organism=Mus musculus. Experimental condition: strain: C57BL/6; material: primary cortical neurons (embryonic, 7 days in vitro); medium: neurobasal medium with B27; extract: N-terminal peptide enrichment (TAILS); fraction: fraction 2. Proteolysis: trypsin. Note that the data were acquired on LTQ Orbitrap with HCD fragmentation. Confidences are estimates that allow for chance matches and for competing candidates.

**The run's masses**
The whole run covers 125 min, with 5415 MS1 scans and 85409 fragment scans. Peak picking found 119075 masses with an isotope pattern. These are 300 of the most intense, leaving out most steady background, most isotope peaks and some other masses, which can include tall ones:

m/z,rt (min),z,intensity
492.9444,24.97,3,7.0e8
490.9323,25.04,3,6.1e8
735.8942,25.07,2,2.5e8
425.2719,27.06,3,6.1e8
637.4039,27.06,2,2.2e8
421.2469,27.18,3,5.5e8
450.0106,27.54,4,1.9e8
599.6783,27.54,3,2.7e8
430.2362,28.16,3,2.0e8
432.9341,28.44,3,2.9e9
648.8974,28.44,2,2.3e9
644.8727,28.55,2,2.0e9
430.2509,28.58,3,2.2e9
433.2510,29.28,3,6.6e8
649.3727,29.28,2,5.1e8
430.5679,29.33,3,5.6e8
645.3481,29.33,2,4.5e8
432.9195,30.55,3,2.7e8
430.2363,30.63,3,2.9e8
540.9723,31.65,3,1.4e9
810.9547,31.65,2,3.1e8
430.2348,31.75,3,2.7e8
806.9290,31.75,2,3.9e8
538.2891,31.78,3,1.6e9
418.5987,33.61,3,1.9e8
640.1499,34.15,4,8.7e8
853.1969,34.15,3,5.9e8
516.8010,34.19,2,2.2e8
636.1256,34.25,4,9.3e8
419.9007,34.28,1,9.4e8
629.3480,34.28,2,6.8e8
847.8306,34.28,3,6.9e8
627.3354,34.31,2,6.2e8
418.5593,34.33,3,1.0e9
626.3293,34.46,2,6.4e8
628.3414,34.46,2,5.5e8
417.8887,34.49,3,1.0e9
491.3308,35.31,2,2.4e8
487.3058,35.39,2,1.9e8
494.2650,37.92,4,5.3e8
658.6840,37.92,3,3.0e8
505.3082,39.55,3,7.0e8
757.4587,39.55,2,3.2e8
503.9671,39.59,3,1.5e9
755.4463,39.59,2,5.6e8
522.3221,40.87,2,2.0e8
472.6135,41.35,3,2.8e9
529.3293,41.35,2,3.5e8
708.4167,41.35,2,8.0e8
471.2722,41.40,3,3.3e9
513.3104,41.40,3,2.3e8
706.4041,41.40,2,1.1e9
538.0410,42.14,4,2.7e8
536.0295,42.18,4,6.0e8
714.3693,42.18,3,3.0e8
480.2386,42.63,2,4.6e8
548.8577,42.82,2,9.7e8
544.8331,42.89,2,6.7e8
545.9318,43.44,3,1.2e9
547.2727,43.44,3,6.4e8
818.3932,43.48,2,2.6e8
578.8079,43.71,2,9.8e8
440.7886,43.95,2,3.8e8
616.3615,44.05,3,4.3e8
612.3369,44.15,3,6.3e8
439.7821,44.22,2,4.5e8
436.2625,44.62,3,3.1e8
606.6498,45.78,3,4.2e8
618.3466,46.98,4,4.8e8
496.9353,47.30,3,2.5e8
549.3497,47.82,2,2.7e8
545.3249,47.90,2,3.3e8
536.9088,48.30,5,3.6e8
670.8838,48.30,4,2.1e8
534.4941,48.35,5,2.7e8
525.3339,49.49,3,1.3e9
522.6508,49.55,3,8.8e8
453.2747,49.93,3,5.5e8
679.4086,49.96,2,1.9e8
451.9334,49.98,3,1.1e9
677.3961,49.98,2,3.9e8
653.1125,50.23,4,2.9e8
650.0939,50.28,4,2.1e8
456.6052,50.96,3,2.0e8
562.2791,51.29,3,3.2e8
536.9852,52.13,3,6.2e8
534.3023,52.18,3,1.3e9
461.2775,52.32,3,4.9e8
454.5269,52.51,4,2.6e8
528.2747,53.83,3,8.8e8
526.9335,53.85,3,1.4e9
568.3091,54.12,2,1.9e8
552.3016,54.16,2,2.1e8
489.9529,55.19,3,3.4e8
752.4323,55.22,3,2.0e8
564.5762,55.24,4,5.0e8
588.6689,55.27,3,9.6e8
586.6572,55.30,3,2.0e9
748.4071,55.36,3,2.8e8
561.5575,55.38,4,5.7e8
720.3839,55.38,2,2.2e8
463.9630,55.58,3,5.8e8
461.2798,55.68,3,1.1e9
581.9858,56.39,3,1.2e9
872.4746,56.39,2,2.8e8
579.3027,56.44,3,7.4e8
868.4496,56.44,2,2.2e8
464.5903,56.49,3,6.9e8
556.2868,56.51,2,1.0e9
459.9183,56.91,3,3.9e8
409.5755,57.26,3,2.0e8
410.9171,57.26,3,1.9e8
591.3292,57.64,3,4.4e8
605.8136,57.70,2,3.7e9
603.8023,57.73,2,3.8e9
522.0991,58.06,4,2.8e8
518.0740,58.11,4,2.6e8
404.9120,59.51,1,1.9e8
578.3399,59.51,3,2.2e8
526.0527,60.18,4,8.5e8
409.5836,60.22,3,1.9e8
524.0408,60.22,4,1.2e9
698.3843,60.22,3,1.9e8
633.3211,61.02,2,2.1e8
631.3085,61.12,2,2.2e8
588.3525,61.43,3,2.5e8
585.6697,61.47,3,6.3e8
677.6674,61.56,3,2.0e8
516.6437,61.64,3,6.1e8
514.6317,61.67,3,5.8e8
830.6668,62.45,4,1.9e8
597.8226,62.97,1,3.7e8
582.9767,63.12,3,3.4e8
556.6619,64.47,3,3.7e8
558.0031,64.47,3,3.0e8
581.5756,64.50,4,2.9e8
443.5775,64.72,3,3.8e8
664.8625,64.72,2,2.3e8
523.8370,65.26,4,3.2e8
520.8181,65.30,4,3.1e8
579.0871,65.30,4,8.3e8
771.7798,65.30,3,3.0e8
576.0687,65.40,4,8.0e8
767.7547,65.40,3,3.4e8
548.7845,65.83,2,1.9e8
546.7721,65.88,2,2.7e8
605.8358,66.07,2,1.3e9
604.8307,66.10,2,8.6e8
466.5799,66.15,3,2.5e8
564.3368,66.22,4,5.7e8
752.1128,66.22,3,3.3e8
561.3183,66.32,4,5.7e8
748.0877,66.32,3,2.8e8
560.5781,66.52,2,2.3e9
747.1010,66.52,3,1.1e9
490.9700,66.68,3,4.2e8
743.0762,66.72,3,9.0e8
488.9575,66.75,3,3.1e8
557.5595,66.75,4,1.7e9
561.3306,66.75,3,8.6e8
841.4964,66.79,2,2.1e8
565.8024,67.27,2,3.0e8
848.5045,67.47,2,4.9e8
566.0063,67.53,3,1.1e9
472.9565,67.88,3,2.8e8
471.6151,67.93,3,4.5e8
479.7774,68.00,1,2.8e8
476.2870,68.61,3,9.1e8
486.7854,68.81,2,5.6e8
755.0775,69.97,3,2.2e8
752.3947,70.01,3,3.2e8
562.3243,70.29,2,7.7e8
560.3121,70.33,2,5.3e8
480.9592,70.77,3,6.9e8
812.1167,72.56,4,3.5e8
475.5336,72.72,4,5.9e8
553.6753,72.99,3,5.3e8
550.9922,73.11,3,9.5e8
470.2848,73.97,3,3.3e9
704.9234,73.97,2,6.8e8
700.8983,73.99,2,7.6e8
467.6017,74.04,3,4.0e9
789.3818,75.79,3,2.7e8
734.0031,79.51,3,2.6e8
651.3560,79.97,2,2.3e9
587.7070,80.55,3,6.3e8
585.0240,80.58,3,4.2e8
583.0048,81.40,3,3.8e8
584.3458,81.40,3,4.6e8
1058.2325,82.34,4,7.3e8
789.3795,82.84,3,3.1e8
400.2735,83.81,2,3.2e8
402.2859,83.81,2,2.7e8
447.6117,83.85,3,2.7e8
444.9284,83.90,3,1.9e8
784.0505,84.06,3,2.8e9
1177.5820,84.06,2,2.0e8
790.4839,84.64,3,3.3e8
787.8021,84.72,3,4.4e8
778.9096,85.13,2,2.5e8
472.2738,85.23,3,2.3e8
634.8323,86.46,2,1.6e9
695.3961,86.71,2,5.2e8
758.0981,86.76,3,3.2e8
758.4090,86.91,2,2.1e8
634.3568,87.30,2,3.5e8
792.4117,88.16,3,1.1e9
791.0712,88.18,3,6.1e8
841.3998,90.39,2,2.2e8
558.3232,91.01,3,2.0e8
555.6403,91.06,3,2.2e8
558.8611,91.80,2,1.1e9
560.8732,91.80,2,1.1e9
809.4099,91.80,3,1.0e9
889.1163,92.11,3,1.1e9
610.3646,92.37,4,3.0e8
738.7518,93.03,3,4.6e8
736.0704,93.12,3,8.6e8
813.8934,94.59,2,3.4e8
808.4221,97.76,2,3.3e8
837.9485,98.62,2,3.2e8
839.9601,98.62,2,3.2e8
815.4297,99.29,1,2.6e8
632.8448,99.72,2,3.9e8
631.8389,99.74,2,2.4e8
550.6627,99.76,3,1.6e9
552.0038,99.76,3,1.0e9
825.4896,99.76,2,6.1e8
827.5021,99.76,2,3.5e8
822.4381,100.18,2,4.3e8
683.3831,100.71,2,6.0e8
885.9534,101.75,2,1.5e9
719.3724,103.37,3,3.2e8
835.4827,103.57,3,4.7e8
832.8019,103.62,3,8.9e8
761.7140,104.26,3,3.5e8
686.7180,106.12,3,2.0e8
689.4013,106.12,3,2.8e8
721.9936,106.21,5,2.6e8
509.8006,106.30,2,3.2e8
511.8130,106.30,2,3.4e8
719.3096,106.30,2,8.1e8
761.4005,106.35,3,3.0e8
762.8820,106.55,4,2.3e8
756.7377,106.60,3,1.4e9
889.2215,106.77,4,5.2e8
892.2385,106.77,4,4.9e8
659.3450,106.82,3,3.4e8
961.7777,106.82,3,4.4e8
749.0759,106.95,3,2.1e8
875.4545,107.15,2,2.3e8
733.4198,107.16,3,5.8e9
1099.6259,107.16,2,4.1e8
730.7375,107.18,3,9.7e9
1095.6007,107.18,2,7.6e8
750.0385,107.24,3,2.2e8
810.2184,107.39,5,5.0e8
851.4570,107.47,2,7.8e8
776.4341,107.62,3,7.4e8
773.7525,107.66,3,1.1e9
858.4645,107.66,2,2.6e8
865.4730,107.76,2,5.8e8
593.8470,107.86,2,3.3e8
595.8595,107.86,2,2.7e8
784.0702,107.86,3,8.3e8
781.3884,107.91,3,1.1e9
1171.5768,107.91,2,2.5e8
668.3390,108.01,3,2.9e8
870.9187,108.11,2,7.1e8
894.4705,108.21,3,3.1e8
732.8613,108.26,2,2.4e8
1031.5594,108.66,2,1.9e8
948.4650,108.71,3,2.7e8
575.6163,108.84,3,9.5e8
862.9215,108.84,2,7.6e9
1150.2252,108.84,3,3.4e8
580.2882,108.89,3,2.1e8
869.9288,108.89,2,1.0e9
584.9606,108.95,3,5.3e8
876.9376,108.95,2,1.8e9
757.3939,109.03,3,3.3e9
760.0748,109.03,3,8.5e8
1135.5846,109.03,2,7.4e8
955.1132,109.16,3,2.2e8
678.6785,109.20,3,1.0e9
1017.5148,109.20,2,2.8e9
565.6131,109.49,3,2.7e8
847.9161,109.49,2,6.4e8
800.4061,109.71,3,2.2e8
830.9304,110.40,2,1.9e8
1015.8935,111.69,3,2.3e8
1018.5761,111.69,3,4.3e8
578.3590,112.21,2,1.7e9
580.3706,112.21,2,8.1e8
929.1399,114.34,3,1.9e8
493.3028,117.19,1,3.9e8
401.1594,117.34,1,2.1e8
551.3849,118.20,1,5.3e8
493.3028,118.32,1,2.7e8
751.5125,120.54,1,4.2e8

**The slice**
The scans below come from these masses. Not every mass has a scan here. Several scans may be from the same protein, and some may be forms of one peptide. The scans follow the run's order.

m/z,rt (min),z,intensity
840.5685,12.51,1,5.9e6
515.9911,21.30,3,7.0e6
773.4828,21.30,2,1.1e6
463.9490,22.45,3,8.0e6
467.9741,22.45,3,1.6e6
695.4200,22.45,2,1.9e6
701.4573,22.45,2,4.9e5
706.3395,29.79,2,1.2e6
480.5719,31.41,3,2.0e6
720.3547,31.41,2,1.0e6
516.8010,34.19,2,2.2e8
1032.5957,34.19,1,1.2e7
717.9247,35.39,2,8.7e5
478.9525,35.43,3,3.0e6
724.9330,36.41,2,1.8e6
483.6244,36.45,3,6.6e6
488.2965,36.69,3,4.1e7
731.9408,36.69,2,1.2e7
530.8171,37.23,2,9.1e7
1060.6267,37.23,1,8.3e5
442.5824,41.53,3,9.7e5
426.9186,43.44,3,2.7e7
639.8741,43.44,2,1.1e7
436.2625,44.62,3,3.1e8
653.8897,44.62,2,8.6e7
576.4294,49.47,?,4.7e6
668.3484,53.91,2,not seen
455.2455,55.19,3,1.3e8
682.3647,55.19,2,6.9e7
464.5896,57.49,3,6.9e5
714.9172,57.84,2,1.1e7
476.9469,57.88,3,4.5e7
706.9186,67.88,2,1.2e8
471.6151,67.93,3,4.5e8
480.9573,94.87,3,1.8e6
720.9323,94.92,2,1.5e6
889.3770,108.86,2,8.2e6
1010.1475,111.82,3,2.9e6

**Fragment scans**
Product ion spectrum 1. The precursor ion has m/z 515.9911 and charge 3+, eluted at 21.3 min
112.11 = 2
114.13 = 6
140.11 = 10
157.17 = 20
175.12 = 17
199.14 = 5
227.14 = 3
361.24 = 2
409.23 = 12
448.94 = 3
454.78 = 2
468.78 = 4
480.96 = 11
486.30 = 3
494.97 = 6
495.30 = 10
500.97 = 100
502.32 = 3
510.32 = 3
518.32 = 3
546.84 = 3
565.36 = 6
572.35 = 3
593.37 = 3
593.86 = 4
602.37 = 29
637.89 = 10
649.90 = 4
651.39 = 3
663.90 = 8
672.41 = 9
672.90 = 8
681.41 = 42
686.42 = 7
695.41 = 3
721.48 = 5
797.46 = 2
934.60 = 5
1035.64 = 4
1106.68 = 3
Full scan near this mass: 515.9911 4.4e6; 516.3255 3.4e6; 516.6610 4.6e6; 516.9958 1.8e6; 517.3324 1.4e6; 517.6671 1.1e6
Suggested sequence: (+28.03)-K(+28.03)SAPATGGVK(+28.03)K(+28.03)PHR
Estimated probability: 0.90
Could also be: -
Source protein: Histone H3.1 (H3c1, P68433) (or a close relative)
Identified fragments: y1 175.12, y3 409.23, y4 565.36, y5 721.48, y5++ 361.24, y8 934.60, y9 1035.64, y9++ 518.32, y10 1106.68, y11++ 602.37, y12++ 637.89, y13++ 681.41, y11-H2O++ 593.37, y11-NH3++ 593.86, b7-H2O 651.39, a1 157.17, prec-NH3+++ 510.32

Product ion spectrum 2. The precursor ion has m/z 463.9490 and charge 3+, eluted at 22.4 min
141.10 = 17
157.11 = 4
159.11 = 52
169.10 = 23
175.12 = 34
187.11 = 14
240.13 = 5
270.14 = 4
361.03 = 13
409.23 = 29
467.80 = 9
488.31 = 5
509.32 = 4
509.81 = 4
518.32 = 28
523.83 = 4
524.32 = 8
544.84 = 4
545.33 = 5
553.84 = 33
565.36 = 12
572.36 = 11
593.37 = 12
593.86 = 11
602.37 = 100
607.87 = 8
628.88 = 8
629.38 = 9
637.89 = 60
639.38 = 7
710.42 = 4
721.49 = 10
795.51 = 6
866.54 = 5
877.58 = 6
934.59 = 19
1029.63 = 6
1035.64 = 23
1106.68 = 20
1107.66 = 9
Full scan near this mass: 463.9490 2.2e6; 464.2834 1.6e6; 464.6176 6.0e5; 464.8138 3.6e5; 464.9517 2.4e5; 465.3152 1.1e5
Compared with scan 1, this peptide measures about 156.13 Da lighter. Shared peaks include scan 1's y4, y5, y8, y9, y9++, y10, y11++ and y12++.
Suggested sequence: (+28.03)-SAPATGGVK(+28.03)K(+28.03)PHR
Estimated probability: 0.90
Could also be: -
Source protein: Histone H3.1 (H3c1, P68433) (or a close relative)
Identified fragments: y1 175.12, y3 409.23, y4 565.36, y5 721.49, y7 877.58, y8 934.59, y8++ 467.80, y9 1035.64, y9++ 518.32, y10 1106.68, y10++ 553.84, y11++ 602.37, y12++ 637.89, b2 187.11, y1-H2O 157.11, y9-H2O++ 509.32, y9-NH3++ 509.81, y10-H2O++ 544.84, y10-NH3++ 545.33, y11-H2O++ 593.37, y11-NH3++ 593.86, y12-H2O++ 628.88, b2-H2O 169.10, a2 159.11, internal APA 240.13, internal PAT 270.14, y12-H2O++ M+1 629.38

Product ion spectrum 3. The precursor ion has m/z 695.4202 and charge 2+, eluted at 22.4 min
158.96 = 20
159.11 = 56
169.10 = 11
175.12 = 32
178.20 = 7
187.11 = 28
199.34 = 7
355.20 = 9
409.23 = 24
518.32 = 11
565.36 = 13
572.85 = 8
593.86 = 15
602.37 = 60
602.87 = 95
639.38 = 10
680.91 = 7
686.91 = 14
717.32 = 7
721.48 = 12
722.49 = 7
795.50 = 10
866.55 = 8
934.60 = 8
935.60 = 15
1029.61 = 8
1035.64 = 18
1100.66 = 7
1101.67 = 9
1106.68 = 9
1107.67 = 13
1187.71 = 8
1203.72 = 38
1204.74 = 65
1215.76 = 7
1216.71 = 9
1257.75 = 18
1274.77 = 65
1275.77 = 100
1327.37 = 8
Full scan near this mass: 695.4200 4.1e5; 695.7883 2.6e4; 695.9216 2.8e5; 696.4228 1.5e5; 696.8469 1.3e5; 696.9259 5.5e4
Same neutral mass as scan 2, in a different charge state and at about the same time. Recurring here: scan 2's y3, y4, y5, y8, y9, y9++, y10 and y11++.
Suggested sequence: (+28.03)-SAPATGGVK(+28.03)K(+28.03)PHR
Estimated probability: 0.90
Could also be: -
Source protein: Histone H3.1 (H3c1, P68433) (or a close relative)
Identified fragments: y1 175.12, y3 409.23, y4 565.36, y5 721.48, y8 934.60, y9 1035.64, y9++ 518.32, y10 1106.68, y11 1203.72, y11++ 602.37, y12 1274.77, b2 187.11, b4 355.20, y11-NH3++ 593.86, y12-NH3 1257.75, b2-H2O 169.10, a2 159.11, prec-NH3++ 686.91, y12 M+1 1275.77

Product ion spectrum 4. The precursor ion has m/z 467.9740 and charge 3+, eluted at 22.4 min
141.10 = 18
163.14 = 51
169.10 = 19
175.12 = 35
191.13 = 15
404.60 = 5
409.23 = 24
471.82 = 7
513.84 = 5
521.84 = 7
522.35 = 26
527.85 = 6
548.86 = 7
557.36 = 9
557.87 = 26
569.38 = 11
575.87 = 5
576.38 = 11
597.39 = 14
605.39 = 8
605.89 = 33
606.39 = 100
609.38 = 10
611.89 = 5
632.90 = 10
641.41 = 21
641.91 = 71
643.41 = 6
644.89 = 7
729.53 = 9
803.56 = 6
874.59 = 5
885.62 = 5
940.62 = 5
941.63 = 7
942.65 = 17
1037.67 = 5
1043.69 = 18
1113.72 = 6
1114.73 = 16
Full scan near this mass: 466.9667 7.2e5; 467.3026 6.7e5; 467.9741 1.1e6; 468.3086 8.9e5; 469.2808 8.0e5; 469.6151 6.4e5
Suggested sequence: (+32.06)-SAPATGGVK(+32.06)K(+32.06)PHR
Estimated probability: 0.90
Could also be: -
Source protein: Histone H3.1 (H3c1, P68433) (or a close relative)
Identified fragments: y1 175.12, y3 409.23, y4 569.38, y5 729.53, y7 885.62, y8 942.65, y8++ 471.82, y9 1043.69, y9++ 522.35, y10 1114.73, y10++ 557.87, y11++ 606.39, y11+++ 404.60, y12++ 641.91, b2 191.13, y9-NH3++ 513.84, y10-H2O++ 548.86, y11-H2O++ 597.39, y12-H2O++ 632.90, b12-H2O++ 605.39, b12-NH3++ 605.89, a2 163.14, internal AP-CO 141.10, internal AP 169.10

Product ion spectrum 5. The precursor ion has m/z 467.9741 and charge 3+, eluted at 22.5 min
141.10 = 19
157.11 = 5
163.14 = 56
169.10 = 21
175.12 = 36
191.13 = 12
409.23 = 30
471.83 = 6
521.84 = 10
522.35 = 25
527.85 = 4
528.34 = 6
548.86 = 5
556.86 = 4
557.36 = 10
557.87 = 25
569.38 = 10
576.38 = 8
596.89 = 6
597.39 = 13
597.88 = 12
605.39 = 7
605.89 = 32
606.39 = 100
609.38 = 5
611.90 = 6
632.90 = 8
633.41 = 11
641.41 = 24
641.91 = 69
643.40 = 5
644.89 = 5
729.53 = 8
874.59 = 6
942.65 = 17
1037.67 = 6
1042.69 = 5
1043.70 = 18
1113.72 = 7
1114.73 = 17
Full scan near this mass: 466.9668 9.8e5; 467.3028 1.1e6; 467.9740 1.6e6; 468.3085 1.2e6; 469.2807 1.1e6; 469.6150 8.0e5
The same precursor as scan 4 and at about the same time. Recurring here: that scan's y8, y8++, y9, y9++, y10, y10++, y11++ and y12++.
Suggested sequence: (+32.06)-SAPATGGVK(+32.06)K(+32.06)PHR
Estimated probability: 0.90
Could also be: -
Source protein: Histone H3.1 (H3c1, P68433) (or a close relative)
Identified fragments: y1 175.12, y3 409.23, y4 569.38, y5 729.53, y8 942.65, y8++ 471.83, y9 1043.70, y9++ 522.35, y10 1114.73, y10++ 557.87, y11++ 606.39, y12++ 641.91, b2 191.13, y1-H2O 157.11, y10-H2O++ 548.86, y11-H2O++ 597.39, y11-NH3++ 597.88, y12-H2O++ 632.90, b12-NH3++ 605.89, a2 163.14, internal AP-CO 141.10, internal AP 169.10, y12-H2O++ M+1 633.41

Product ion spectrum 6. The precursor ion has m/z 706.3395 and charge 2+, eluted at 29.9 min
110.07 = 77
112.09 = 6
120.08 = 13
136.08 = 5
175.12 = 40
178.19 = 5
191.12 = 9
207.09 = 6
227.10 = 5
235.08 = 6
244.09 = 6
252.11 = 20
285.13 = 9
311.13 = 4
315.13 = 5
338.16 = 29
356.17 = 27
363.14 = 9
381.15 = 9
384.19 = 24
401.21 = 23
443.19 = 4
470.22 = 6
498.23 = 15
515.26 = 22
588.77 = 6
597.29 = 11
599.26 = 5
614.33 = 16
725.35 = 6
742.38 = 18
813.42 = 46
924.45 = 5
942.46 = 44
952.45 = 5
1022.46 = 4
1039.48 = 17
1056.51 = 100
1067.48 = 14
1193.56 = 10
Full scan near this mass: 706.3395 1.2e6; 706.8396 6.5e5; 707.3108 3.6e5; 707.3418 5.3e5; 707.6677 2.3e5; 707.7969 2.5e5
Suggested sequence: AFHNEAQVNPER
Estimated probability: 0.99
Could also be: -
Source protein: T-complex protein 1 subunit alpha (Tcp1, P11983)
Identified fragments: y1 175.12, y3 401.21, y4 515.26, y5 614.33, y6 742.38, y7 813.42, y8 942.46, y9 1056.51, y10 1193.56, y10++ 597.29, b3 356.17, b4 470.22, b5 599.26, y3-NH3 384.19, y4-NH3 498.23, y6-NH3 725.35, y8-H2O 924.45, y9-NH3 1039.48, y10-NH3++ 588.77, b3-H2O 338.16, a2 191.12, internal PE 227.10, internal NE 244.09, internal HN 252.11, internal FH 285.13, internal NEA 315.13, internal HNE-H2O 363.14, internal HNE 381.15, internal NEAQ 443.19, imm(H) 110.07, imm(R-NH3) 112.09, imm(F) 120.08

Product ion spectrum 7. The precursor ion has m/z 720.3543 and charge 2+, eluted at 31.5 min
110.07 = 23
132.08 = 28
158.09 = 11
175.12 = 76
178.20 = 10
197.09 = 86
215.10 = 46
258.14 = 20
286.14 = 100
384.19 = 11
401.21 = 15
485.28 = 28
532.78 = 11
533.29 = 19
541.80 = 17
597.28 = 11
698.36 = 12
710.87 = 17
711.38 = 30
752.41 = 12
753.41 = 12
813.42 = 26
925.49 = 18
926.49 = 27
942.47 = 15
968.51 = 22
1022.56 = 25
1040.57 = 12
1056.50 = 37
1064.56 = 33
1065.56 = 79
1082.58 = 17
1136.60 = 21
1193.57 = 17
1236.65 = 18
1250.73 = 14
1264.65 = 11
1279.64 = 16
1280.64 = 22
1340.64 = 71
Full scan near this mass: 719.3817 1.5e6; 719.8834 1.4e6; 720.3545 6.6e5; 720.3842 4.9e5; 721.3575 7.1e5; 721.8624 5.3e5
Against scan 6, the neutral mass is about 28.03 Da heavier. Shared peaks include that scan's y1, y3, y7, y8, y9, y10 and y10++.
Suggested sequence: (+28.03)-AFHNEAQVNPER
Estimated probability: 0.90
Could also be: -
Source protein: T-complex protein 1 subunit alpha (Tcp1, P11983)
Identified fragments: y1 175.12, y3 401.21, y7 813.42, y8 942.47, y9 1056.50, y10 1193.57, y10++ 597.28, y11 1340.64, y1-NH3 158.09, y3-NH3 384.19, imm(H) 110.07

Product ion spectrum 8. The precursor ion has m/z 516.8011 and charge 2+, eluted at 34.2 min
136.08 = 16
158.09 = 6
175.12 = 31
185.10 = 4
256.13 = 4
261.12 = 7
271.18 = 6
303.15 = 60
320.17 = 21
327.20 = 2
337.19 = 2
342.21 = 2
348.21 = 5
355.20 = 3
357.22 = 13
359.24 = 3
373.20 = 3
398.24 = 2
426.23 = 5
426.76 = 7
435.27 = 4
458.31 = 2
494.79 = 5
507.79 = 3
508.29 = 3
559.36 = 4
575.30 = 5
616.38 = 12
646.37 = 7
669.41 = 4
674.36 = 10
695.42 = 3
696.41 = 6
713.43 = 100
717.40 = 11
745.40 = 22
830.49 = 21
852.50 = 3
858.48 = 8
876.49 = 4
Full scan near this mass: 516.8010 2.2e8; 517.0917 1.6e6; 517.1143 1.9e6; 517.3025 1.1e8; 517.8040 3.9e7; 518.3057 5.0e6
Suggested sequence: YRPGTVALR
Estimated probability: 0.99
Could also be: -
Source protein: Histone H3.1 (H3c1, P68433) (or a close relative)
Identified fragments: y1 175.12, y3 359.24, y4 458.31, y5 559.36, y6 616.38, y7 713.43, y7++ 357.22, y8++ 435.27, b2 320.17, b5 575.30, b6 674.36, b7 745.40, b7++ 373.20, b8 858.48, y1-NH3 158.09, y2-NH3 271.18, y3-NH3 342.21, y7-H2O 695.42, y7-NH3 696.41, y7-H2O++ 348.21, y8-NH3 852.50, y8-NH3++ 426.76, b2-NH3 303.15, a6 646.37, a7 717.40, a8 830.49, prec-H2O++ 507.79, prec-NH3++ 508.29, internal PGT 256.13, internal PGTV 355.20, internal PGTVA 426.23, imm(Y) 136.08

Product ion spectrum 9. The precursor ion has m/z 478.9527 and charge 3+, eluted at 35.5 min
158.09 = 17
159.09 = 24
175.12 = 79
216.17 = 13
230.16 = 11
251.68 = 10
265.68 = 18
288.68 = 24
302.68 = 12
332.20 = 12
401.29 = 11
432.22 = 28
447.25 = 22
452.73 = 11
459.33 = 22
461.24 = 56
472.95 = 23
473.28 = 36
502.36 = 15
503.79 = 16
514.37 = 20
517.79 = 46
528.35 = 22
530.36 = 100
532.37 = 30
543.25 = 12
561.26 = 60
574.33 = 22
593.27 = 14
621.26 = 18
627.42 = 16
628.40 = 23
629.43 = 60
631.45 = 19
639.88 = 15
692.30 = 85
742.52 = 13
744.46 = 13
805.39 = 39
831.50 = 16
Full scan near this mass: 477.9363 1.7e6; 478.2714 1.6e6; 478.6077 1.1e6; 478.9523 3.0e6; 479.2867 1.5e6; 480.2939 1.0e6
Suggested sequence: RYQK(+28.03)STELLIR
Estimated probability: 0.85
Could also be: -
Source protein: Histone H3.1 (H3c1, P68433) (or a close relative)
Identified fragments: y1 175.12, y3 401.29, y4 514.37, y6 744.46, y7 831.50, y10++ 639.88, b4++ 302.68, b7++ 461.24, b8++ 517.79, b9++ 574.33, y1-NH3 158.09, b7-NH3++ 452.73, prec-H2O+++ 472.95, prec-NH3+++ 473.28

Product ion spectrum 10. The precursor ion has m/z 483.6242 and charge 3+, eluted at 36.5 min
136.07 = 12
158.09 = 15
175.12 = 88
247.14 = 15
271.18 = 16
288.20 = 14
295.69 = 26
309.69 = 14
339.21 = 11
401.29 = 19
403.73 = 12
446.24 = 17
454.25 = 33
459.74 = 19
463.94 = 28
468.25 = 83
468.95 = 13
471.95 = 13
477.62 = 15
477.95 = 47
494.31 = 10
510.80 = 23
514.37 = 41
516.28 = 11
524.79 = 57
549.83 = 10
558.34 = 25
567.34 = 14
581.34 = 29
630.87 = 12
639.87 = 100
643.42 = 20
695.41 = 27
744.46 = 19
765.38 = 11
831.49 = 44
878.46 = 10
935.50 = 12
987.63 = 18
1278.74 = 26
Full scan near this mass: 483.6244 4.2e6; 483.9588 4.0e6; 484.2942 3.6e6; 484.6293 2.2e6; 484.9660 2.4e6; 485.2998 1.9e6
Against scan 9, the neutral mass is about 14.01 Da heavier. The peaks in common include scan 9's y1, y3, y4, y6 and y7. Shifted by that mass, divided by the ion's charge: that scan's b4++ to 309.69, b7++ to 468.25, b8++ to 524.79, b9++ to 581.34.
Suggested sequence: RYQK(+42.05)STELLIR
Estimated probability: 0.85
Could also be: -
Source protein: Histone H3.1 (H3c1, P68433) (or a close relative)
Identified fragments: y1 175.12, y2 288.20, y3 401.29, y4 514.37, y5 643.42, y6 744.46, y7 831.49, b4++ 309.69, b6++ 403.73, b7 935.50, b7++ 468.25, b8++ 524.79, b9++ 581.34, y1-NH3 158.09, y2-NH3 271.18, b7-NH3++ 459.74, b8-NH3++ 516.28, prec-H2O+++ 477.62, prec-NH3+++ 477.95, imm(Y) 136.07

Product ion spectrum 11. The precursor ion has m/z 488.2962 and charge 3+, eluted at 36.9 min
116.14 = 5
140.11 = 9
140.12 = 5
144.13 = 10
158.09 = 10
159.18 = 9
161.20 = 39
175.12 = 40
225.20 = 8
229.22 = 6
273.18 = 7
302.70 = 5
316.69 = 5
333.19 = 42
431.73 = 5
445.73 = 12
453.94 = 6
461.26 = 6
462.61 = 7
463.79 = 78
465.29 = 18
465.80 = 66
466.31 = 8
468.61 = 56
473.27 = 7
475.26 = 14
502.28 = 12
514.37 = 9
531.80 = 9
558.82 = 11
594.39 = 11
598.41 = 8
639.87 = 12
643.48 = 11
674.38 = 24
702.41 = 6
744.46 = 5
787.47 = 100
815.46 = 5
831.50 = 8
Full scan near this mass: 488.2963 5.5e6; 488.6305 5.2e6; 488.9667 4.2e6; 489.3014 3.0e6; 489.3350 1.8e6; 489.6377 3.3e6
Against scan 9, this peptide measures about 28.03 Da heavier. The peaks in common include scan 9's y1, y4, y6, y7 and y10++. Shifted by that mass, divided by the ion's charge: scan 9's b4++ to 316.69, b7++ to 475.26, b8++ to 531.80.
Suggested sequence: R(+28.03)YQK(+28.03)STELLIR
Estimated probability: 0.90
Could also be: -
Source protein: Histone H3.1 (H3c1, P68433) (or a close relative)
Identified fragments: y1 175.12, y4 514.37, y6 744.46, y7 831.50, y10++ 639.87, b4++ 316.69, b7++ 475.26, b8++ 531.80, y1-NH3 158.09

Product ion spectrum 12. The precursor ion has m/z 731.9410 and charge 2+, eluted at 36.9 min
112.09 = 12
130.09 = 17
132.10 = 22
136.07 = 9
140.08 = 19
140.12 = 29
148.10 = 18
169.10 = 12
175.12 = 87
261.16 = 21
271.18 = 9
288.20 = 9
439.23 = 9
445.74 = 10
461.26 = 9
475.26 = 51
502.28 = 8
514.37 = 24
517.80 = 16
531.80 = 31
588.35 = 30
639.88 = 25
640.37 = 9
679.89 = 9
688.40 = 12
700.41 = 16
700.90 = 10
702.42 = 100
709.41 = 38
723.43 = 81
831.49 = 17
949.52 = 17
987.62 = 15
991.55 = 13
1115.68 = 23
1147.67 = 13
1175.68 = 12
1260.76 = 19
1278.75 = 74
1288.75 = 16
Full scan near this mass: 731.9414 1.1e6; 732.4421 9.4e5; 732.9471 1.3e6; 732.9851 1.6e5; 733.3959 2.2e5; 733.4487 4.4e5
Same neutral mass as scan 11, at another charge and at about the same time. A modification may sit on another residue here, which would move the fragments between the two sites. Recurring here: that scan's b7++, b8++, y1, y4, y7 and y10++.
Suggested sequence: (+28.03)-RYQK(+28.03)STELLIR
Estimated probability: 0.90
Could also be: -
Source protein: Histone H3.1 (H3c1, P68433) (or a close relative)
Identified fragments: y1 175.12, y2 288.20, y4 514.37, y7 831.49, y8 987.62, y9 1115.68, y10 1278.75, y10++ 639.88, b7 949.52, b7++ 475.26, b8++ 531.80, b9 1175.68, b9++ 588.35, y2-NH3 271.18, prec-NH3++ 723.43, imm(R-NH3) 112.09, imm(Y) 136.07

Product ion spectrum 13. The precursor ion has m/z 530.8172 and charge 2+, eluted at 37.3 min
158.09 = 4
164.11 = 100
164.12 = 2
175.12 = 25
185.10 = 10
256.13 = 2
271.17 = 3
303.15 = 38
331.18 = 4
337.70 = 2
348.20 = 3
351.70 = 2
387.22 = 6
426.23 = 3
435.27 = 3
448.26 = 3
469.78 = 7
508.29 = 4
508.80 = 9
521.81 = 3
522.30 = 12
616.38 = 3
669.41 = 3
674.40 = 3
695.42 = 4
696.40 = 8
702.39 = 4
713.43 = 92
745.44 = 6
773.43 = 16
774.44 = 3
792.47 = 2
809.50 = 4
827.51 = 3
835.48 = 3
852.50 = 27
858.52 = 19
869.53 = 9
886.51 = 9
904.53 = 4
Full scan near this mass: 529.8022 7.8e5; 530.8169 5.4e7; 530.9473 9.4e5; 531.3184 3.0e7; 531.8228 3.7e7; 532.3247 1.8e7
Against scan 8, the neutral mass is about 28.03 Da heavier. Recurring here: that scan's y1, y6, y7 and y8++. Shifted by that mass, divided by the ion's charge: that scan's b2 to 348.20, b6 to 702.39, b7 to 773.43, b7++ to 387.22, b8 to 886.51.
Suggested sequence: (+28.03)-YRPGTVALR
Estimated probability: 0.90
Could also be: -
Source protein: Histone H3.1 (H3c1, P68433) (or a close relative)
Identified fragments: y1 175.12, y6 616.38, y7 713.43, y8 869.53, y8++ 435.27, b2 348.20, b6 702.39, b6++ 351.70, b7 773.43, b7++ 387.22, b8 886.51, y1-NH3 158.09, y2-NH3 271.17, y7-H2O 695.42, y7-NH3 696.40, y8-NH3 852.50, b2-NH3 331.18, a1 164.11, a6 674.40, a7 745.44, a8 858.52, prec-H2O++ 521.81, prec-NH3++ 522.30, internal PGT 256.13, internal PGTVA 426.23

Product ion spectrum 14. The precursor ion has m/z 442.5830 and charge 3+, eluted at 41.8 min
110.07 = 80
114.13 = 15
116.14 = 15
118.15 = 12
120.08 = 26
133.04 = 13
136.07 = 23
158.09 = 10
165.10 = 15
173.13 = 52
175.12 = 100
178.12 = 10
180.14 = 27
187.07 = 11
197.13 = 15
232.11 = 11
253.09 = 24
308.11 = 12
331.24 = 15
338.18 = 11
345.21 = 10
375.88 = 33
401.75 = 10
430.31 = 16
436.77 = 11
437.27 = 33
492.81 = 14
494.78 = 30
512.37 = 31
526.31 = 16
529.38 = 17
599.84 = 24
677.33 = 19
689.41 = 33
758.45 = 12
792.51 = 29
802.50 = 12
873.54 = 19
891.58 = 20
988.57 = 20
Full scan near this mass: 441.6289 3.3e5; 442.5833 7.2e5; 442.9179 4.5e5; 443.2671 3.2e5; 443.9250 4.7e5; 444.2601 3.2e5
Suggested sequence: SLHDALC(+57.02)VVK(+28.03)R
Estimated probability: 0.90
Could also be: -
Source protein: T-complex protein 1 subunit alpha (Tcp1, P11983)
Identified fragments: y1 175.12, y2 331.24, y3 430.31, y4 529.38, y5 689.41, y5++ 345.21, y6 802.50, y6++ 401.75, y7 873.54, y7++ 437.27, y8 988.57, y8++ 494.78, y9+++ 375.88, b3 338.18, y1-NH3 158.09, y4-NH3 512.37, a2 173.13, internal DA 187.07, internal HD 253.09, imm(H) 110.07, imm(C(cam)) 133.04

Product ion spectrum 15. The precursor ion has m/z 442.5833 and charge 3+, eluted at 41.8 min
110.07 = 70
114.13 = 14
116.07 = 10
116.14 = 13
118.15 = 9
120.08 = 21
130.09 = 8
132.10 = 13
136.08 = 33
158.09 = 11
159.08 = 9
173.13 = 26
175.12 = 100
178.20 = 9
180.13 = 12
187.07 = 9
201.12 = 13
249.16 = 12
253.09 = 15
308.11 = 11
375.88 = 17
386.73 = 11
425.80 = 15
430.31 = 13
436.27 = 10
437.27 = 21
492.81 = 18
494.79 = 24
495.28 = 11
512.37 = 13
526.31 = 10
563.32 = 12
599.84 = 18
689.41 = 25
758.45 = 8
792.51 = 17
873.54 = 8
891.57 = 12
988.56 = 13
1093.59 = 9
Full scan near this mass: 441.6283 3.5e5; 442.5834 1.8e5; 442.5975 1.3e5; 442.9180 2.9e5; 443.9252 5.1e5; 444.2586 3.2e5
The same precursor as scan 14 and at about the same time. The peaks in common include that scan's y1, y3, y5, y7, y7++, y8, y8++ and y9+++.
Suggested sequence: SLHDALC(+57.02)VVK(+28.03)R
Estimated probability: 0.85
Could also be: -
Source protein: T-complex protein 1 subunit alpha (Tcp1, P11983)
Identified fragments: y1 175.12, y3 430.31, y5 689.41, y7 873.54, y7++ 437.27, y8 988.56, y8++ 494.79, y9++ 563.32, y9+++ 375.88, b2 201.12, y1-NH3 158.09, a2 173.13, internal DA-CO 159.08, internal DA 187.07, internal HD 253.09, imm(H) 110.07

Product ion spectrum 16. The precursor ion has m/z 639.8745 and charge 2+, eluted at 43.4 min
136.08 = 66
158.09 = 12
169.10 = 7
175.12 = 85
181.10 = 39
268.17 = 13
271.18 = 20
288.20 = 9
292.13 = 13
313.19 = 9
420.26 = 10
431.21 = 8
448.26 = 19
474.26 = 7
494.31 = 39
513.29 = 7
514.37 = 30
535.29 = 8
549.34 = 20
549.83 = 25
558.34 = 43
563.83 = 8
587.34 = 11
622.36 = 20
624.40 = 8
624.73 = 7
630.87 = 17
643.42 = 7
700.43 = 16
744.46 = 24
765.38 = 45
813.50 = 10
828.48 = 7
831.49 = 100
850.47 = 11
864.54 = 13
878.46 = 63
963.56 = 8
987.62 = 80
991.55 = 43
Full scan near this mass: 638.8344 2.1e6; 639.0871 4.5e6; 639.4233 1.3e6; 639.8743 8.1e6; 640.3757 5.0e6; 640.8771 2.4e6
Relative to scan 9, this peptide measures about 156.10 Da lighter. Shared peaks include scan 9's y1, y4, y6 and y7.
Suggested sequence: YQK(+28.03)STELLIR
Estimated probability: 0.90
Could also be: -
Source protein: Histone H3.1 (H3c1, P68433) (or a close relative)
Identified fragments: y1 175.12, y2 288.20, y4 514.37, y5 643.42, y6 744.46, y7 831.49, y8 987.62, y8++ 494.31, y9++ 558.34, b2 292.13, b3 448.26, b4 535.29, b6 765.38, b7 878.46, b8 991.55, y1-NH3 158.09, y2-NH3 271.18, y9-H2O++ 549.34, y9-NH3++ 549.83, a3 420.26, a7 850.47, prec-H2O++ 630.87, internal STEL 431.21, internal K(+28.03)STE 474.26, imm(Y) 136.08

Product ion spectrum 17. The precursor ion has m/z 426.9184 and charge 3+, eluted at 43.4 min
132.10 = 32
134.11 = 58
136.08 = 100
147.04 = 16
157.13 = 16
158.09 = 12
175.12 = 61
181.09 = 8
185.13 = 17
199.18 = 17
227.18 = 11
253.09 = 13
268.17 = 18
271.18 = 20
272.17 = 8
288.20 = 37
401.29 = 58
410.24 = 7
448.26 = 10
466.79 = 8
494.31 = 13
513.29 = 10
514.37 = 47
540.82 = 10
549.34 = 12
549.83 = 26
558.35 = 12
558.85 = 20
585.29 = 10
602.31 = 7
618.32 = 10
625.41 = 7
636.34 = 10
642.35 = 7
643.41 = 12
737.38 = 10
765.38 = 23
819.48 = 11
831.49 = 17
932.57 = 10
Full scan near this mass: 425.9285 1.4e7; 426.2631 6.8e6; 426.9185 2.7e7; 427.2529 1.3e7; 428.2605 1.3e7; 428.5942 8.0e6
The same neutral mass as scan 16, in a different charge state and at about the same time. The peaks in common include scan 16's b6, y1, y2, y4, y5, y7, y8++ and y9++.
Suggested sequence: YQK(+28.03)STELLIR
Estimated probability: 0.90
Could also be: -
Source protein: Histone H3.1 (H3c1, P68433) (or a close relative)
Identified fragments: y1 175.12, y2 288.20, y3 401.29, y4 514.37, y5 643.41, y7 831.49, y8++ 494.31, y9++ 558.35, b3 448.26, b5 636.34, b6 765.38, y1-NH3 158.09, y2-NH3 271.18, y5-H2O 625.41, y9-H2O++ 549.34, y9-NH3++ 549.83, a6 737.38, internal LL-CO 199.18, internal LL 227.18, imm(Y) 136.08

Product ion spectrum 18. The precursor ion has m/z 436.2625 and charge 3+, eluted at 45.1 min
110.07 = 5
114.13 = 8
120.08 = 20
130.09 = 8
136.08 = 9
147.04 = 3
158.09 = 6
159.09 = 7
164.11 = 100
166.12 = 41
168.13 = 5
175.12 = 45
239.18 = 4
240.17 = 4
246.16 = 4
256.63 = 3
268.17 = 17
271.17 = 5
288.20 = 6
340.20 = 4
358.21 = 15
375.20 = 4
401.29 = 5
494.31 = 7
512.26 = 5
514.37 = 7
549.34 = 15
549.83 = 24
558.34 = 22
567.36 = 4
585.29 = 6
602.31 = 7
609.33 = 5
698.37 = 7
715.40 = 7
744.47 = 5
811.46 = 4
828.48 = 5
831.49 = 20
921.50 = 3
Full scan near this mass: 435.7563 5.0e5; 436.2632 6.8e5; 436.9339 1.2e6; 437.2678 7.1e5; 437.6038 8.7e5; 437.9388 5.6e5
Compared with scan 16, this peptide measures about 28.03 Da heavier. Recurring here: scan 16's y1, y2, y4, y6, y7, y8++ and y9++.
Suggested sequence: (+28.03)-YQK(+28.03)STELLIR
Estimated probability: 0.90
Could also be: -
Source protein: Histone H3.1 (H3c1, P68433) (or a close relative)
Identified fragments: y1 175.12, y2 288.20, y3 401.29, y4 514.37, y6 744.47, y7 831.49, y8++ 494.31, y9++ 558.34, y1-NH3 158.09, y2-NH3 271.17, y9-H2O++ 549.34, y9-NH3++ 549.83, a1 164.11, imm(Y) 136.08

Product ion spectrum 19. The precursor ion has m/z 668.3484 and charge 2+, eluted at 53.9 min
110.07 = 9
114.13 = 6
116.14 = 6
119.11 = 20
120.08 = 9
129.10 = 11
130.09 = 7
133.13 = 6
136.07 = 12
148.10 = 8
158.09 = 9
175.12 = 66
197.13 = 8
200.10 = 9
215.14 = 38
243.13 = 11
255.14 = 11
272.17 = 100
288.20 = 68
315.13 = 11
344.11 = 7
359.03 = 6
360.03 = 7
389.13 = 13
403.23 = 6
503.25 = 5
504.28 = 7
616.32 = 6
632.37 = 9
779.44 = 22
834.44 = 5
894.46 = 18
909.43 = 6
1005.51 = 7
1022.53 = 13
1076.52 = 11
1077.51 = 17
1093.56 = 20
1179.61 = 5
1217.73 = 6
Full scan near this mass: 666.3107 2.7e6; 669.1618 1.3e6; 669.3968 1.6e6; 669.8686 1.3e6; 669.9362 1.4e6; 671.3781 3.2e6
Suggested sequence: EIAQDFKTDLR
Estimated probability: 0.99
Could also be: -
Source protein: Histone H3.1 (H3c1, P68433) (or a close relative)
Identified fragments: y1 175.12, y2 288.20, y3 403.23, y4 504.28, y5 632.37, y6 779.44, y7 894.46, y8 1022.53, y9 1093.56, b2 243.13, y1-NH3 158.09, y8-NH3 1005.51, y8-NH3++ 503.25, y9-NH3 1076.52, a2 215.14, internal AQ 200.10, internal AQD 315.13, imm(F) 120.08

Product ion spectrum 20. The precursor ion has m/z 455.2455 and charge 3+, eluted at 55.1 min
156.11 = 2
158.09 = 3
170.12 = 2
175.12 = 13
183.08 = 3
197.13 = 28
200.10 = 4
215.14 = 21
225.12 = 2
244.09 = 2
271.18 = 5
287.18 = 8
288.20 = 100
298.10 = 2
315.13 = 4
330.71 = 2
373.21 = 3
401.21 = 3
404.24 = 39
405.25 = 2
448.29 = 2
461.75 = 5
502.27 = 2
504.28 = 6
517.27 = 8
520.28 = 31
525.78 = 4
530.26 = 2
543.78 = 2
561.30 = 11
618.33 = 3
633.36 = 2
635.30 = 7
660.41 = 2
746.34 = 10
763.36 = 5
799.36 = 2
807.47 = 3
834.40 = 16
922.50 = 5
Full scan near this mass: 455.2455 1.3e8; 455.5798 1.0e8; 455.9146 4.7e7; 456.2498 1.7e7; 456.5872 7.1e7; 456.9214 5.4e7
Compared with scan 19, the neutral mass is about 28.03 Da heavier. Recurring here: that scan's y1, y2 and y4. Shifted by that mass: scan 19's y5 to 660.41, y6 to 807.47, y7 to 922.50.
Suggested sequence: EIAQDFK(+28.03)TDLR
Estimated probability: 0.90
Could also be: -
Source protein: Histone H3.1 (H3c1, P68433) (or a close relative)
Identified fragments: y1 175.12, y2 288.20, y4 504.28, y5 660.41, y5++ 330.71, y6 807.47, y6++ 404.24, y7 922.50, y7++ 461.75, y8++ 525.78, y9++ 561.30, y1-NH3 158.09, y2-NH3 271.18, y8-NH3++ 517.27, b2-H2O 225.12, a2 215.14, internal AQ 200.10, internal QD 244.09, internal AQD 315.13, internal K(+28.03)TD 373.21, internal FK(+28.03)T 405.25, internal DFK(+28.03)T 520.28

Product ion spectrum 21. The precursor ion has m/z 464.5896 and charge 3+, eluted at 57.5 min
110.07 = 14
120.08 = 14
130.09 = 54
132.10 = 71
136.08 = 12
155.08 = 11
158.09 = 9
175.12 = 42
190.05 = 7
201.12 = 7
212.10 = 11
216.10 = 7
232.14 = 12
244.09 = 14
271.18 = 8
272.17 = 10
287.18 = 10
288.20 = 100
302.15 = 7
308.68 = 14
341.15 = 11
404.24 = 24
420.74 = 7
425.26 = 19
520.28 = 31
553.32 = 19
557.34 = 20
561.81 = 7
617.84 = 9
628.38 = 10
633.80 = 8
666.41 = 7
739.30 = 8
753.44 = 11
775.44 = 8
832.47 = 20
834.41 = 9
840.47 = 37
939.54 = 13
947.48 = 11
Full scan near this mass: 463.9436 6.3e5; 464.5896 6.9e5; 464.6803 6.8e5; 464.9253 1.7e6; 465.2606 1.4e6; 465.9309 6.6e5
Suggested sequence: (+28.03)-EIAQDFK(+28.03)TDLR
Estimated probability: 0.40
Could also be: -
Source protein: Histone H3.1 (H3c1, P68433) (or a close relative), if the peptide is right
Identified fragments: y1 175.12, y2 288.20, y6++ 404.24, y10++ 617.84, y1-NH3 158.09, y2-NH3 271.18, a1 130.09, internal DFK(+28.03)T 520.28, imm(F) 120.08

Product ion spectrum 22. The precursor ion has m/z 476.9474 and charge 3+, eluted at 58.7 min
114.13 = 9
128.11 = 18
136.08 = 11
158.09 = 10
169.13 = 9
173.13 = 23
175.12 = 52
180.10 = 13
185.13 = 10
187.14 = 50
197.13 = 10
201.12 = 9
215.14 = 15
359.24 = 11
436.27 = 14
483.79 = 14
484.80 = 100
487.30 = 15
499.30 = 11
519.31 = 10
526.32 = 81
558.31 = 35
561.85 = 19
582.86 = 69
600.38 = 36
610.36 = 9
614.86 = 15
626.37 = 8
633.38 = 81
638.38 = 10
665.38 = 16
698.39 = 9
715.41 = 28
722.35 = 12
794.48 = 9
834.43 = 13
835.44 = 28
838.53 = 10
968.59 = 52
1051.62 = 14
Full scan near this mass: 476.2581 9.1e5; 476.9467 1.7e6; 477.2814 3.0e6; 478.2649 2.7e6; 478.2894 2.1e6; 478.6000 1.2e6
Suggested sequence: VTIM(+15.99)PK(+28.03)DIQLAR
Estimated probability: 0.90
Could also be: -
Source protein: Histone H3.1 (H3c1, P68433) (or a close relative)
Identified fragments: y1 175.12, y3 359.24, y4 487.30, y5 600.38, y6 715.41, y7++ 436.27, y8 968.59, y8++ 484.80, y9++ 558.31, y10++ 614.86, y11++ 665.38, b2 201.12, y1-NH3 158.09, y9-CH4SO 1051.62, y9-CH4SO++ 526.32, y10-CH4SO++ 582.86, y11-CH4SO++ 633.38, a2 173.13, internal LA 185.13, internal TI-CO 187.14, internal TI-H2O 197.13, internal TI 215.14, internal PK(+28.03)DIQ 610.36

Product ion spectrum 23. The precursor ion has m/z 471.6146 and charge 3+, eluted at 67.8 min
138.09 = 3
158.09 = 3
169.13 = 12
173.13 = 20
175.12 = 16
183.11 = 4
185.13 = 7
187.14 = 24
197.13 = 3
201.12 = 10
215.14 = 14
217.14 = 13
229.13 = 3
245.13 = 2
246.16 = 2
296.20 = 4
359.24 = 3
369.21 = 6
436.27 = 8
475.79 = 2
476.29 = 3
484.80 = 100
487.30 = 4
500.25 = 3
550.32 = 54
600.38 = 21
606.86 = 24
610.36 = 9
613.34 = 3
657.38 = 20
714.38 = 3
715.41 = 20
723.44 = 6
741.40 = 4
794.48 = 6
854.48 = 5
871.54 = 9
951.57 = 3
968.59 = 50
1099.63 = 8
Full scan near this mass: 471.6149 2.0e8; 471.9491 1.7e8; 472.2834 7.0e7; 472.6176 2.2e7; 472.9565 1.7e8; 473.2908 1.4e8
Against scan 22, the neutral mass is about 16.00 Da lighter. Recurring here: that scan's y1, y3, y4, y5, y6, y7++, y8 and y8++. Moved by the same mass, divided by the ion's charge: scan 22's y9++ to 550.32, y10++ to 606.86, y11++ to 657.38.
Suggested sequence: VTIMPK(+28.03)DIQLAR
Estimated probability: 0.90
Could also be: -
Source protein: Histone H3.1 (H3c1, P68433) (or a close relative)
Identified fragments: y1 175.12, y2 246.16, y3 359.24, y4 487.30, y5 600.38, y6 715.41, y7 871.54, y7++ 436.27, y8 968.59, y8++ 484.80, y9 1099.63, y9++ 550.32, y10++ 606.86, y11++ 657.38, b2 201.12, y1-NH3 158.09, y2-NH3 229.13, y8-NH3 951.57, y8-H2O++ 475.79, y8-NH3++ 476.29, b2-H2O 183.11, b3-H2O 296.20, a2 173.13, internal LA 185.13, internal TI-CO 187.14, internal TI-H2O 197.13, internal TI 215.14, internal IM-CO 217.14, internal IM 245.13, internal PK(+28.03)D 369.21, internal MPK(+28.03)D 500.25, internal PK(+28.03)DIQ 610.36, internal PK(+28.03)DIQL 723.44

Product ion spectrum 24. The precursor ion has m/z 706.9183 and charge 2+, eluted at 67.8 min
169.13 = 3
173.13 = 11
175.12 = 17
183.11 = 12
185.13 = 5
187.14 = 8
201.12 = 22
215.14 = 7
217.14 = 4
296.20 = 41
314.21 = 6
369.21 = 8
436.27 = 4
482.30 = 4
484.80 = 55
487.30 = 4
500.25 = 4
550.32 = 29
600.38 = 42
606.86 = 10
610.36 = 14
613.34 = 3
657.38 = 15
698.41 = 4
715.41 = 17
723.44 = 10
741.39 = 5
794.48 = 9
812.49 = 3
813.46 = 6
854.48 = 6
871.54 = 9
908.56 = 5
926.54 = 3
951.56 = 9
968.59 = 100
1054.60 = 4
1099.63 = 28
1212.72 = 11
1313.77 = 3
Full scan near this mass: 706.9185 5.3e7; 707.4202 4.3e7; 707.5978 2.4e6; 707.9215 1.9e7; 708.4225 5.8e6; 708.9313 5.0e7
The same neutral mass as scan 23, in a different charge state and at about the same time. Recurring here: that scan's y7, y7++, y8, y8++, y9, y9++, y10++ and y11++.
Suggested sequence: VTIMPK(+28.03)DIQLAR
Estimated probability: 0.90
Could also be: -
Source protein: Histone H3.1 (H3c1, P68433) (or a close relative)
Identified fragments: y1 175.12, y4 487.30, y5 600.38, y6 715.41, y7 871.54, y7++ 436.27, y8 968.59, y8++ 484.80, y9 1099.63, y9++ 550.32, y10 1212.72, y10++ 606.86, y11 1313.77, y11++ 657.38, b2 201.12, b3 314.21, b7 813.46, b8 926.54, b9 1054.60, y8-NH3 951.56, b2-H2O 183.11, b3-H2O 296.20, a2 173.13, prec-NH3++ 698.41, internal LA 185.13, internal TI-CO 187.14, internal TI 215.14, internal PK(+28.03)D 369.21, internal PK(+28.03)DI 482.30, internal MPK(+28.03)D 500.25, internal PK(+28.03)DIQ 610.36, internal PK(+28.03)DIQL 723.44

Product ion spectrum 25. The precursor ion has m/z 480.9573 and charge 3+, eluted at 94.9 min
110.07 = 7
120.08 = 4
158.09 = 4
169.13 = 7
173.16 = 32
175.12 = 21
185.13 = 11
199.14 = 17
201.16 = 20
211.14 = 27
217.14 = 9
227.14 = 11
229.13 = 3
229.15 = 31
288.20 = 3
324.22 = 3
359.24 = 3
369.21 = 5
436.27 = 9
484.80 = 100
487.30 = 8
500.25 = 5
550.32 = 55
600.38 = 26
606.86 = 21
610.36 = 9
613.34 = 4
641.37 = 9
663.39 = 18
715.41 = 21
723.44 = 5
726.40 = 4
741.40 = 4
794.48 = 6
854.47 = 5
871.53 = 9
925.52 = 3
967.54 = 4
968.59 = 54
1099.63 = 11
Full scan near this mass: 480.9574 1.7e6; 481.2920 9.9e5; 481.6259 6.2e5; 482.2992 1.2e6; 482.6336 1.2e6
Relative to scan 24, this peptide measures about 28.03 Da heavier. Recurring here: scan 24's y6, y7, y7++, y8, y8++, y9, y9++ and y10++. Moved by the same mass: scan 24's b2 to 229.15.
Suggested sequence: (+28.03)-VTIMPK(+28.03)DIQLAR
Estimated probability: 0.90
Could also be: -
Source protein: Histone H3.1 (H3c1, P68433) (or a close relative)
Identified fragments: y1 175.12, y3 359.24, y4 487.30, y5 600.38, y6 715.41, y7 871.53, y7++ 436.27, y8 968.59, y8++ 484.80, y9 1099.63, y9++ 550.32, y10++ 606.86, b2 229.15, y1-NH3 158.09, y2-NH3 229.13, b2-H2O 211.14, a2 201.16, internal LA 185.13, internal PK(+28.03)D 369.21, internal PK(+28.03)DIQ 610.36, internal PK(+28.03)DIQL 723.44

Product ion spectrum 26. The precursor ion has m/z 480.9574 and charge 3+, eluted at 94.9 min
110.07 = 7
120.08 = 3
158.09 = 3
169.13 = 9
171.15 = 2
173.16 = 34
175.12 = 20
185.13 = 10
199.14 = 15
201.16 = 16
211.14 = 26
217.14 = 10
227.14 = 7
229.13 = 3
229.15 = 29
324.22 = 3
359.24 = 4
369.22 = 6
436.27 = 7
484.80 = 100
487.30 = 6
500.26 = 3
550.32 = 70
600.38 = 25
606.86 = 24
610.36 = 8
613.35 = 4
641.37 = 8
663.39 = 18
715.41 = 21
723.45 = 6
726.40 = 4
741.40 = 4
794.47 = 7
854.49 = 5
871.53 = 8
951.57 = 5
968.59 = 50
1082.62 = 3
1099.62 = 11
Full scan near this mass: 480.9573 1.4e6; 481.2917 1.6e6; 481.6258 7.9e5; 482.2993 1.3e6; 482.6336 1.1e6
Same precursor as scan 25 and at about the same time. The peaks in common include that scan's y6, y7, y7++, y8, y8++, y9, y9++ and y10++.
Suggested sequence: (+28.03)-VTIMPK(+28.03)DIQLAR
Estimated probability: 0.90
Could also be: -
Source protein: Histone H3.1 (H3c1, P68433) (or a close relative)
Identified fragments: y1 175.12, y3 359.24, y4 487.30, y5 600.38, y6 715.41, y7 871.53, y7++ 436.27, y8 968.59, y8++ 484.80, y9 1099.62, y9++ 550.32, y10++ 606.86, b2 229.15, b9 1082.62, y1-NH3 158.09, y2-NH3 229.13, y8-NH3 951.57, b2-H2O 211.14, b3-H2O 324.22, a2 201.16, internal LA 185.13, internal PK(+28.03)D 369.22, internal MPK(+28.03)D 500.26, internal PK(+28.03)DIQ 610.36

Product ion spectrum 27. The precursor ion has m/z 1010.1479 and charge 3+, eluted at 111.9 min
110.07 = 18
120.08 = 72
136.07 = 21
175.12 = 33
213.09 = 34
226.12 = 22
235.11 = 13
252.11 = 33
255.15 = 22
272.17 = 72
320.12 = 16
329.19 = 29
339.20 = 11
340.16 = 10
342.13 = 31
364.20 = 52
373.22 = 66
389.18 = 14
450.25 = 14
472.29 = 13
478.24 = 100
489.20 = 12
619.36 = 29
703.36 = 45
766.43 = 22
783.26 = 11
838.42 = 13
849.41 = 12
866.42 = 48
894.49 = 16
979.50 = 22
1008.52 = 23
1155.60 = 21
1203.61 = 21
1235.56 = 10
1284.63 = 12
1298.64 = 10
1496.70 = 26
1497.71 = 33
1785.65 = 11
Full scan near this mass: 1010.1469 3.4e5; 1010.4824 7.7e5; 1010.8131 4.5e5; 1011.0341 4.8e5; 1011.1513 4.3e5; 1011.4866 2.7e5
Suggested sequence: (+42.01)-ALHNPQYIFGDFSPDEFNQFFVTPR
Estimated probability: 0.99
Could also be: -
Source protein: Ubiquitin carboxyl-terminal hydrolase 10 (Usp10, P52479)
Identified fragments: y1 175.12, y2 272.17, y3 373.22, y4 472.29, y5 619.36, y6 766.43, y7 894.49, y8 1008.52, y9 1155.60, y10 1284.63, y12 1496.70, b3 364.20, b4 478.24, b6 703.36, b7 866.42, b8 979.50, b11 1298.64, y2-NH3 255.15, a4 450.25, a7 838.42, internal PD 213.09, internal PQ 226.12, internal FS 235.11, internal HN 252.11, internal FGD 320.12, internal NPQ 340.16, internal PDE 342.13, internal PQY 389.18, internal PDEF 489.20, imm(H) 110.07, imm(F) 120.08, imm(Y) 136.07, y12 M+1 1497.71

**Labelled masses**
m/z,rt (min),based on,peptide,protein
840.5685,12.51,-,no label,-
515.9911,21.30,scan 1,(+28.03)-K(+28.03)SAPATGGVK(+28.03)K(+28.03)PHR,H3c1 (or a close relative)
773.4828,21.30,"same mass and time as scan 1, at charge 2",(+28.03)-K(+28.03)SAPATGGVK(+28.03)K(+28.03)PHR,H3c1 (or a close relative)
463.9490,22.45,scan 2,(+28.03)-SAPATGGVK(+28.03)K(+28.03)PHR,H3c1 (or a close relative)
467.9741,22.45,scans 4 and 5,(+32.06)-SAPATGGVK(+32.06)K(+32.06)PHR,H3c1 (or a close relative)
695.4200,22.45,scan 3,(+28.03)-SAPATGGVK(+28.03)K(+28.03)PHR,H3c1 (or a close relative)
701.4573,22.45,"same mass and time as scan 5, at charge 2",(+32.06)-SAPATGGVK(+32.06)K(+32.06)PHR,H3c1 (or a close relative)
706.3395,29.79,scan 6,AFHNEAQVNPER,Tcp1
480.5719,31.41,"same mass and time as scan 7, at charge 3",(+28.03)-AFHNEAQVNPER,Tcp1
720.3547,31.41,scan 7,(+28.03)-AFHNEAQVNPER,Tcp1
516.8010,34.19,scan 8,YRPGTVALR,H3c1 (or a close relative)
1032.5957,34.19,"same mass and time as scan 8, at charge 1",YRPGTVALR,H3c1 (or a close relative)
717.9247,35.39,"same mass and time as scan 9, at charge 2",RYQK(+28.03)STELLIR,H3c1 (or a close relative)
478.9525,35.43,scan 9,RYQK(+28.03)STELLIR,H3c1 (or a close relative)
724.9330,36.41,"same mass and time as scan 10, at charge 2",RYQK(+42.05)STELLIR,H3c1 (or a close relative)
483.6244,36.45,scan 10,RYQK(+42.05)STELLIR,H3c1 (or a close relative)
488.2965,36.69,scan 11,R(+28.03)YQK(+28.03)STELLIR,H3c1 (or a close relative)
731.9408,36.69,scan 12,(+28.03)-RYQK(+28.03)STELLIR,H3c1 (or a close relative)
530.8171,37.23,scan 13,(+28.03)-YRPGTVALR,H3c1 (or a close relative)
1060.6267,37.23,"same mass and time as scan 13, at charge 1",(+28.03)-YRPGTVALR,H3c1 (or a close relative)
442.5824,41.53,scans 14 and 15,SLHDALC(+57.02)VVK(+28.03)R,Tcp1
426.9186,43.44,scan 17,YQK(+28.03)STELLIR,H3c1 (or a close relative)
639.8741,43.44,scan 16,YQK(+28.03)STELLIR,H3c1 (or a close relative)
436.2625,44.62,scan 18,(+28.03)-YQK(+28.03)STELLIR,H3c1 (or a close relative)
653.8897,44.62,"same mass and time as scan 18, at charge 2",(+28.03)-YQK(+28.03)STELLIR,H3c1 (or a close relative)
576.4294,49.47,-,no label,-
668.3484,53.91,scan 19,EIAQDFKTDLR,H3c1 (or a close relative)
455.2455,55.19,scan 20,EIAQDFK(+28.03)TDLR,H3c1 (or a close relative)
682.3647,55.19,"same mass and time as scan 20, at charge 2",EIAQDFK(+28.03)TDLR,H3c1 (or a close relative)
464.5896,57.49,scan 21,(+28.03)-EIAQDFK(+28.03)TDLR (only a guess),"H3c1 (or a close relative), if the peptide is right"
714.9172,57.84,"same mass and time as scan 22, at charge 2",VTIM(+15.99)PK(+28.03)DIQLAR,H3c1 (or a close relative)
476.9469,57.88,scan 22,VTIM(+15.99)PK(+28.03)DIQLAR,H3c1 (or a close relative)
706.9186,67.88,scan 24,VTIMPK(+28.03)DIQLAR,H3c1 (or a close relative)
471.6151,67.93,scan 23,VTIMPK(+28.03)DIQLAR,H3c1 (or a close relative)
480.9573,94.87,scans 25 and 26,(+28.03)-VTIMPK(+28.03)DIQLAR,H3c1 (or a close relative)
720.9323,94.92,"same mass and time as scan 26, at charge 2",(+28.03)-VTIMPK(+28.03)DIQLAR,H3c1 (or a close relative)
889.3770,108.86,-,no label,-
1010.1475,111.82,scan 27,(+42.01)-ALHNPQYIFGDFSPDEFNQFFVTPR,Usp10

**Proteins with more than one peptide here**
- Scans 1, 2, 3, 4, 5, 8, 9, 10, 11, 12, 13, 16, 17, 18, 19, 20, 22, 23, 24, 25 and 26: 7 peptides of Histone H3.1 (H3c1, P68433). These scans cover residues 28-50, 54-64, 74-84 and 118-129 of its 136 residues. Each could also come from a close relative. Scan 21 may belong here too.
- Scans 6, 7, 14 and 15: 2 peptides of T-complex protein 1 subunit alpha (Tcp1, P11983). These scans cover residues 391-401 and 469-480 of its 556 residues.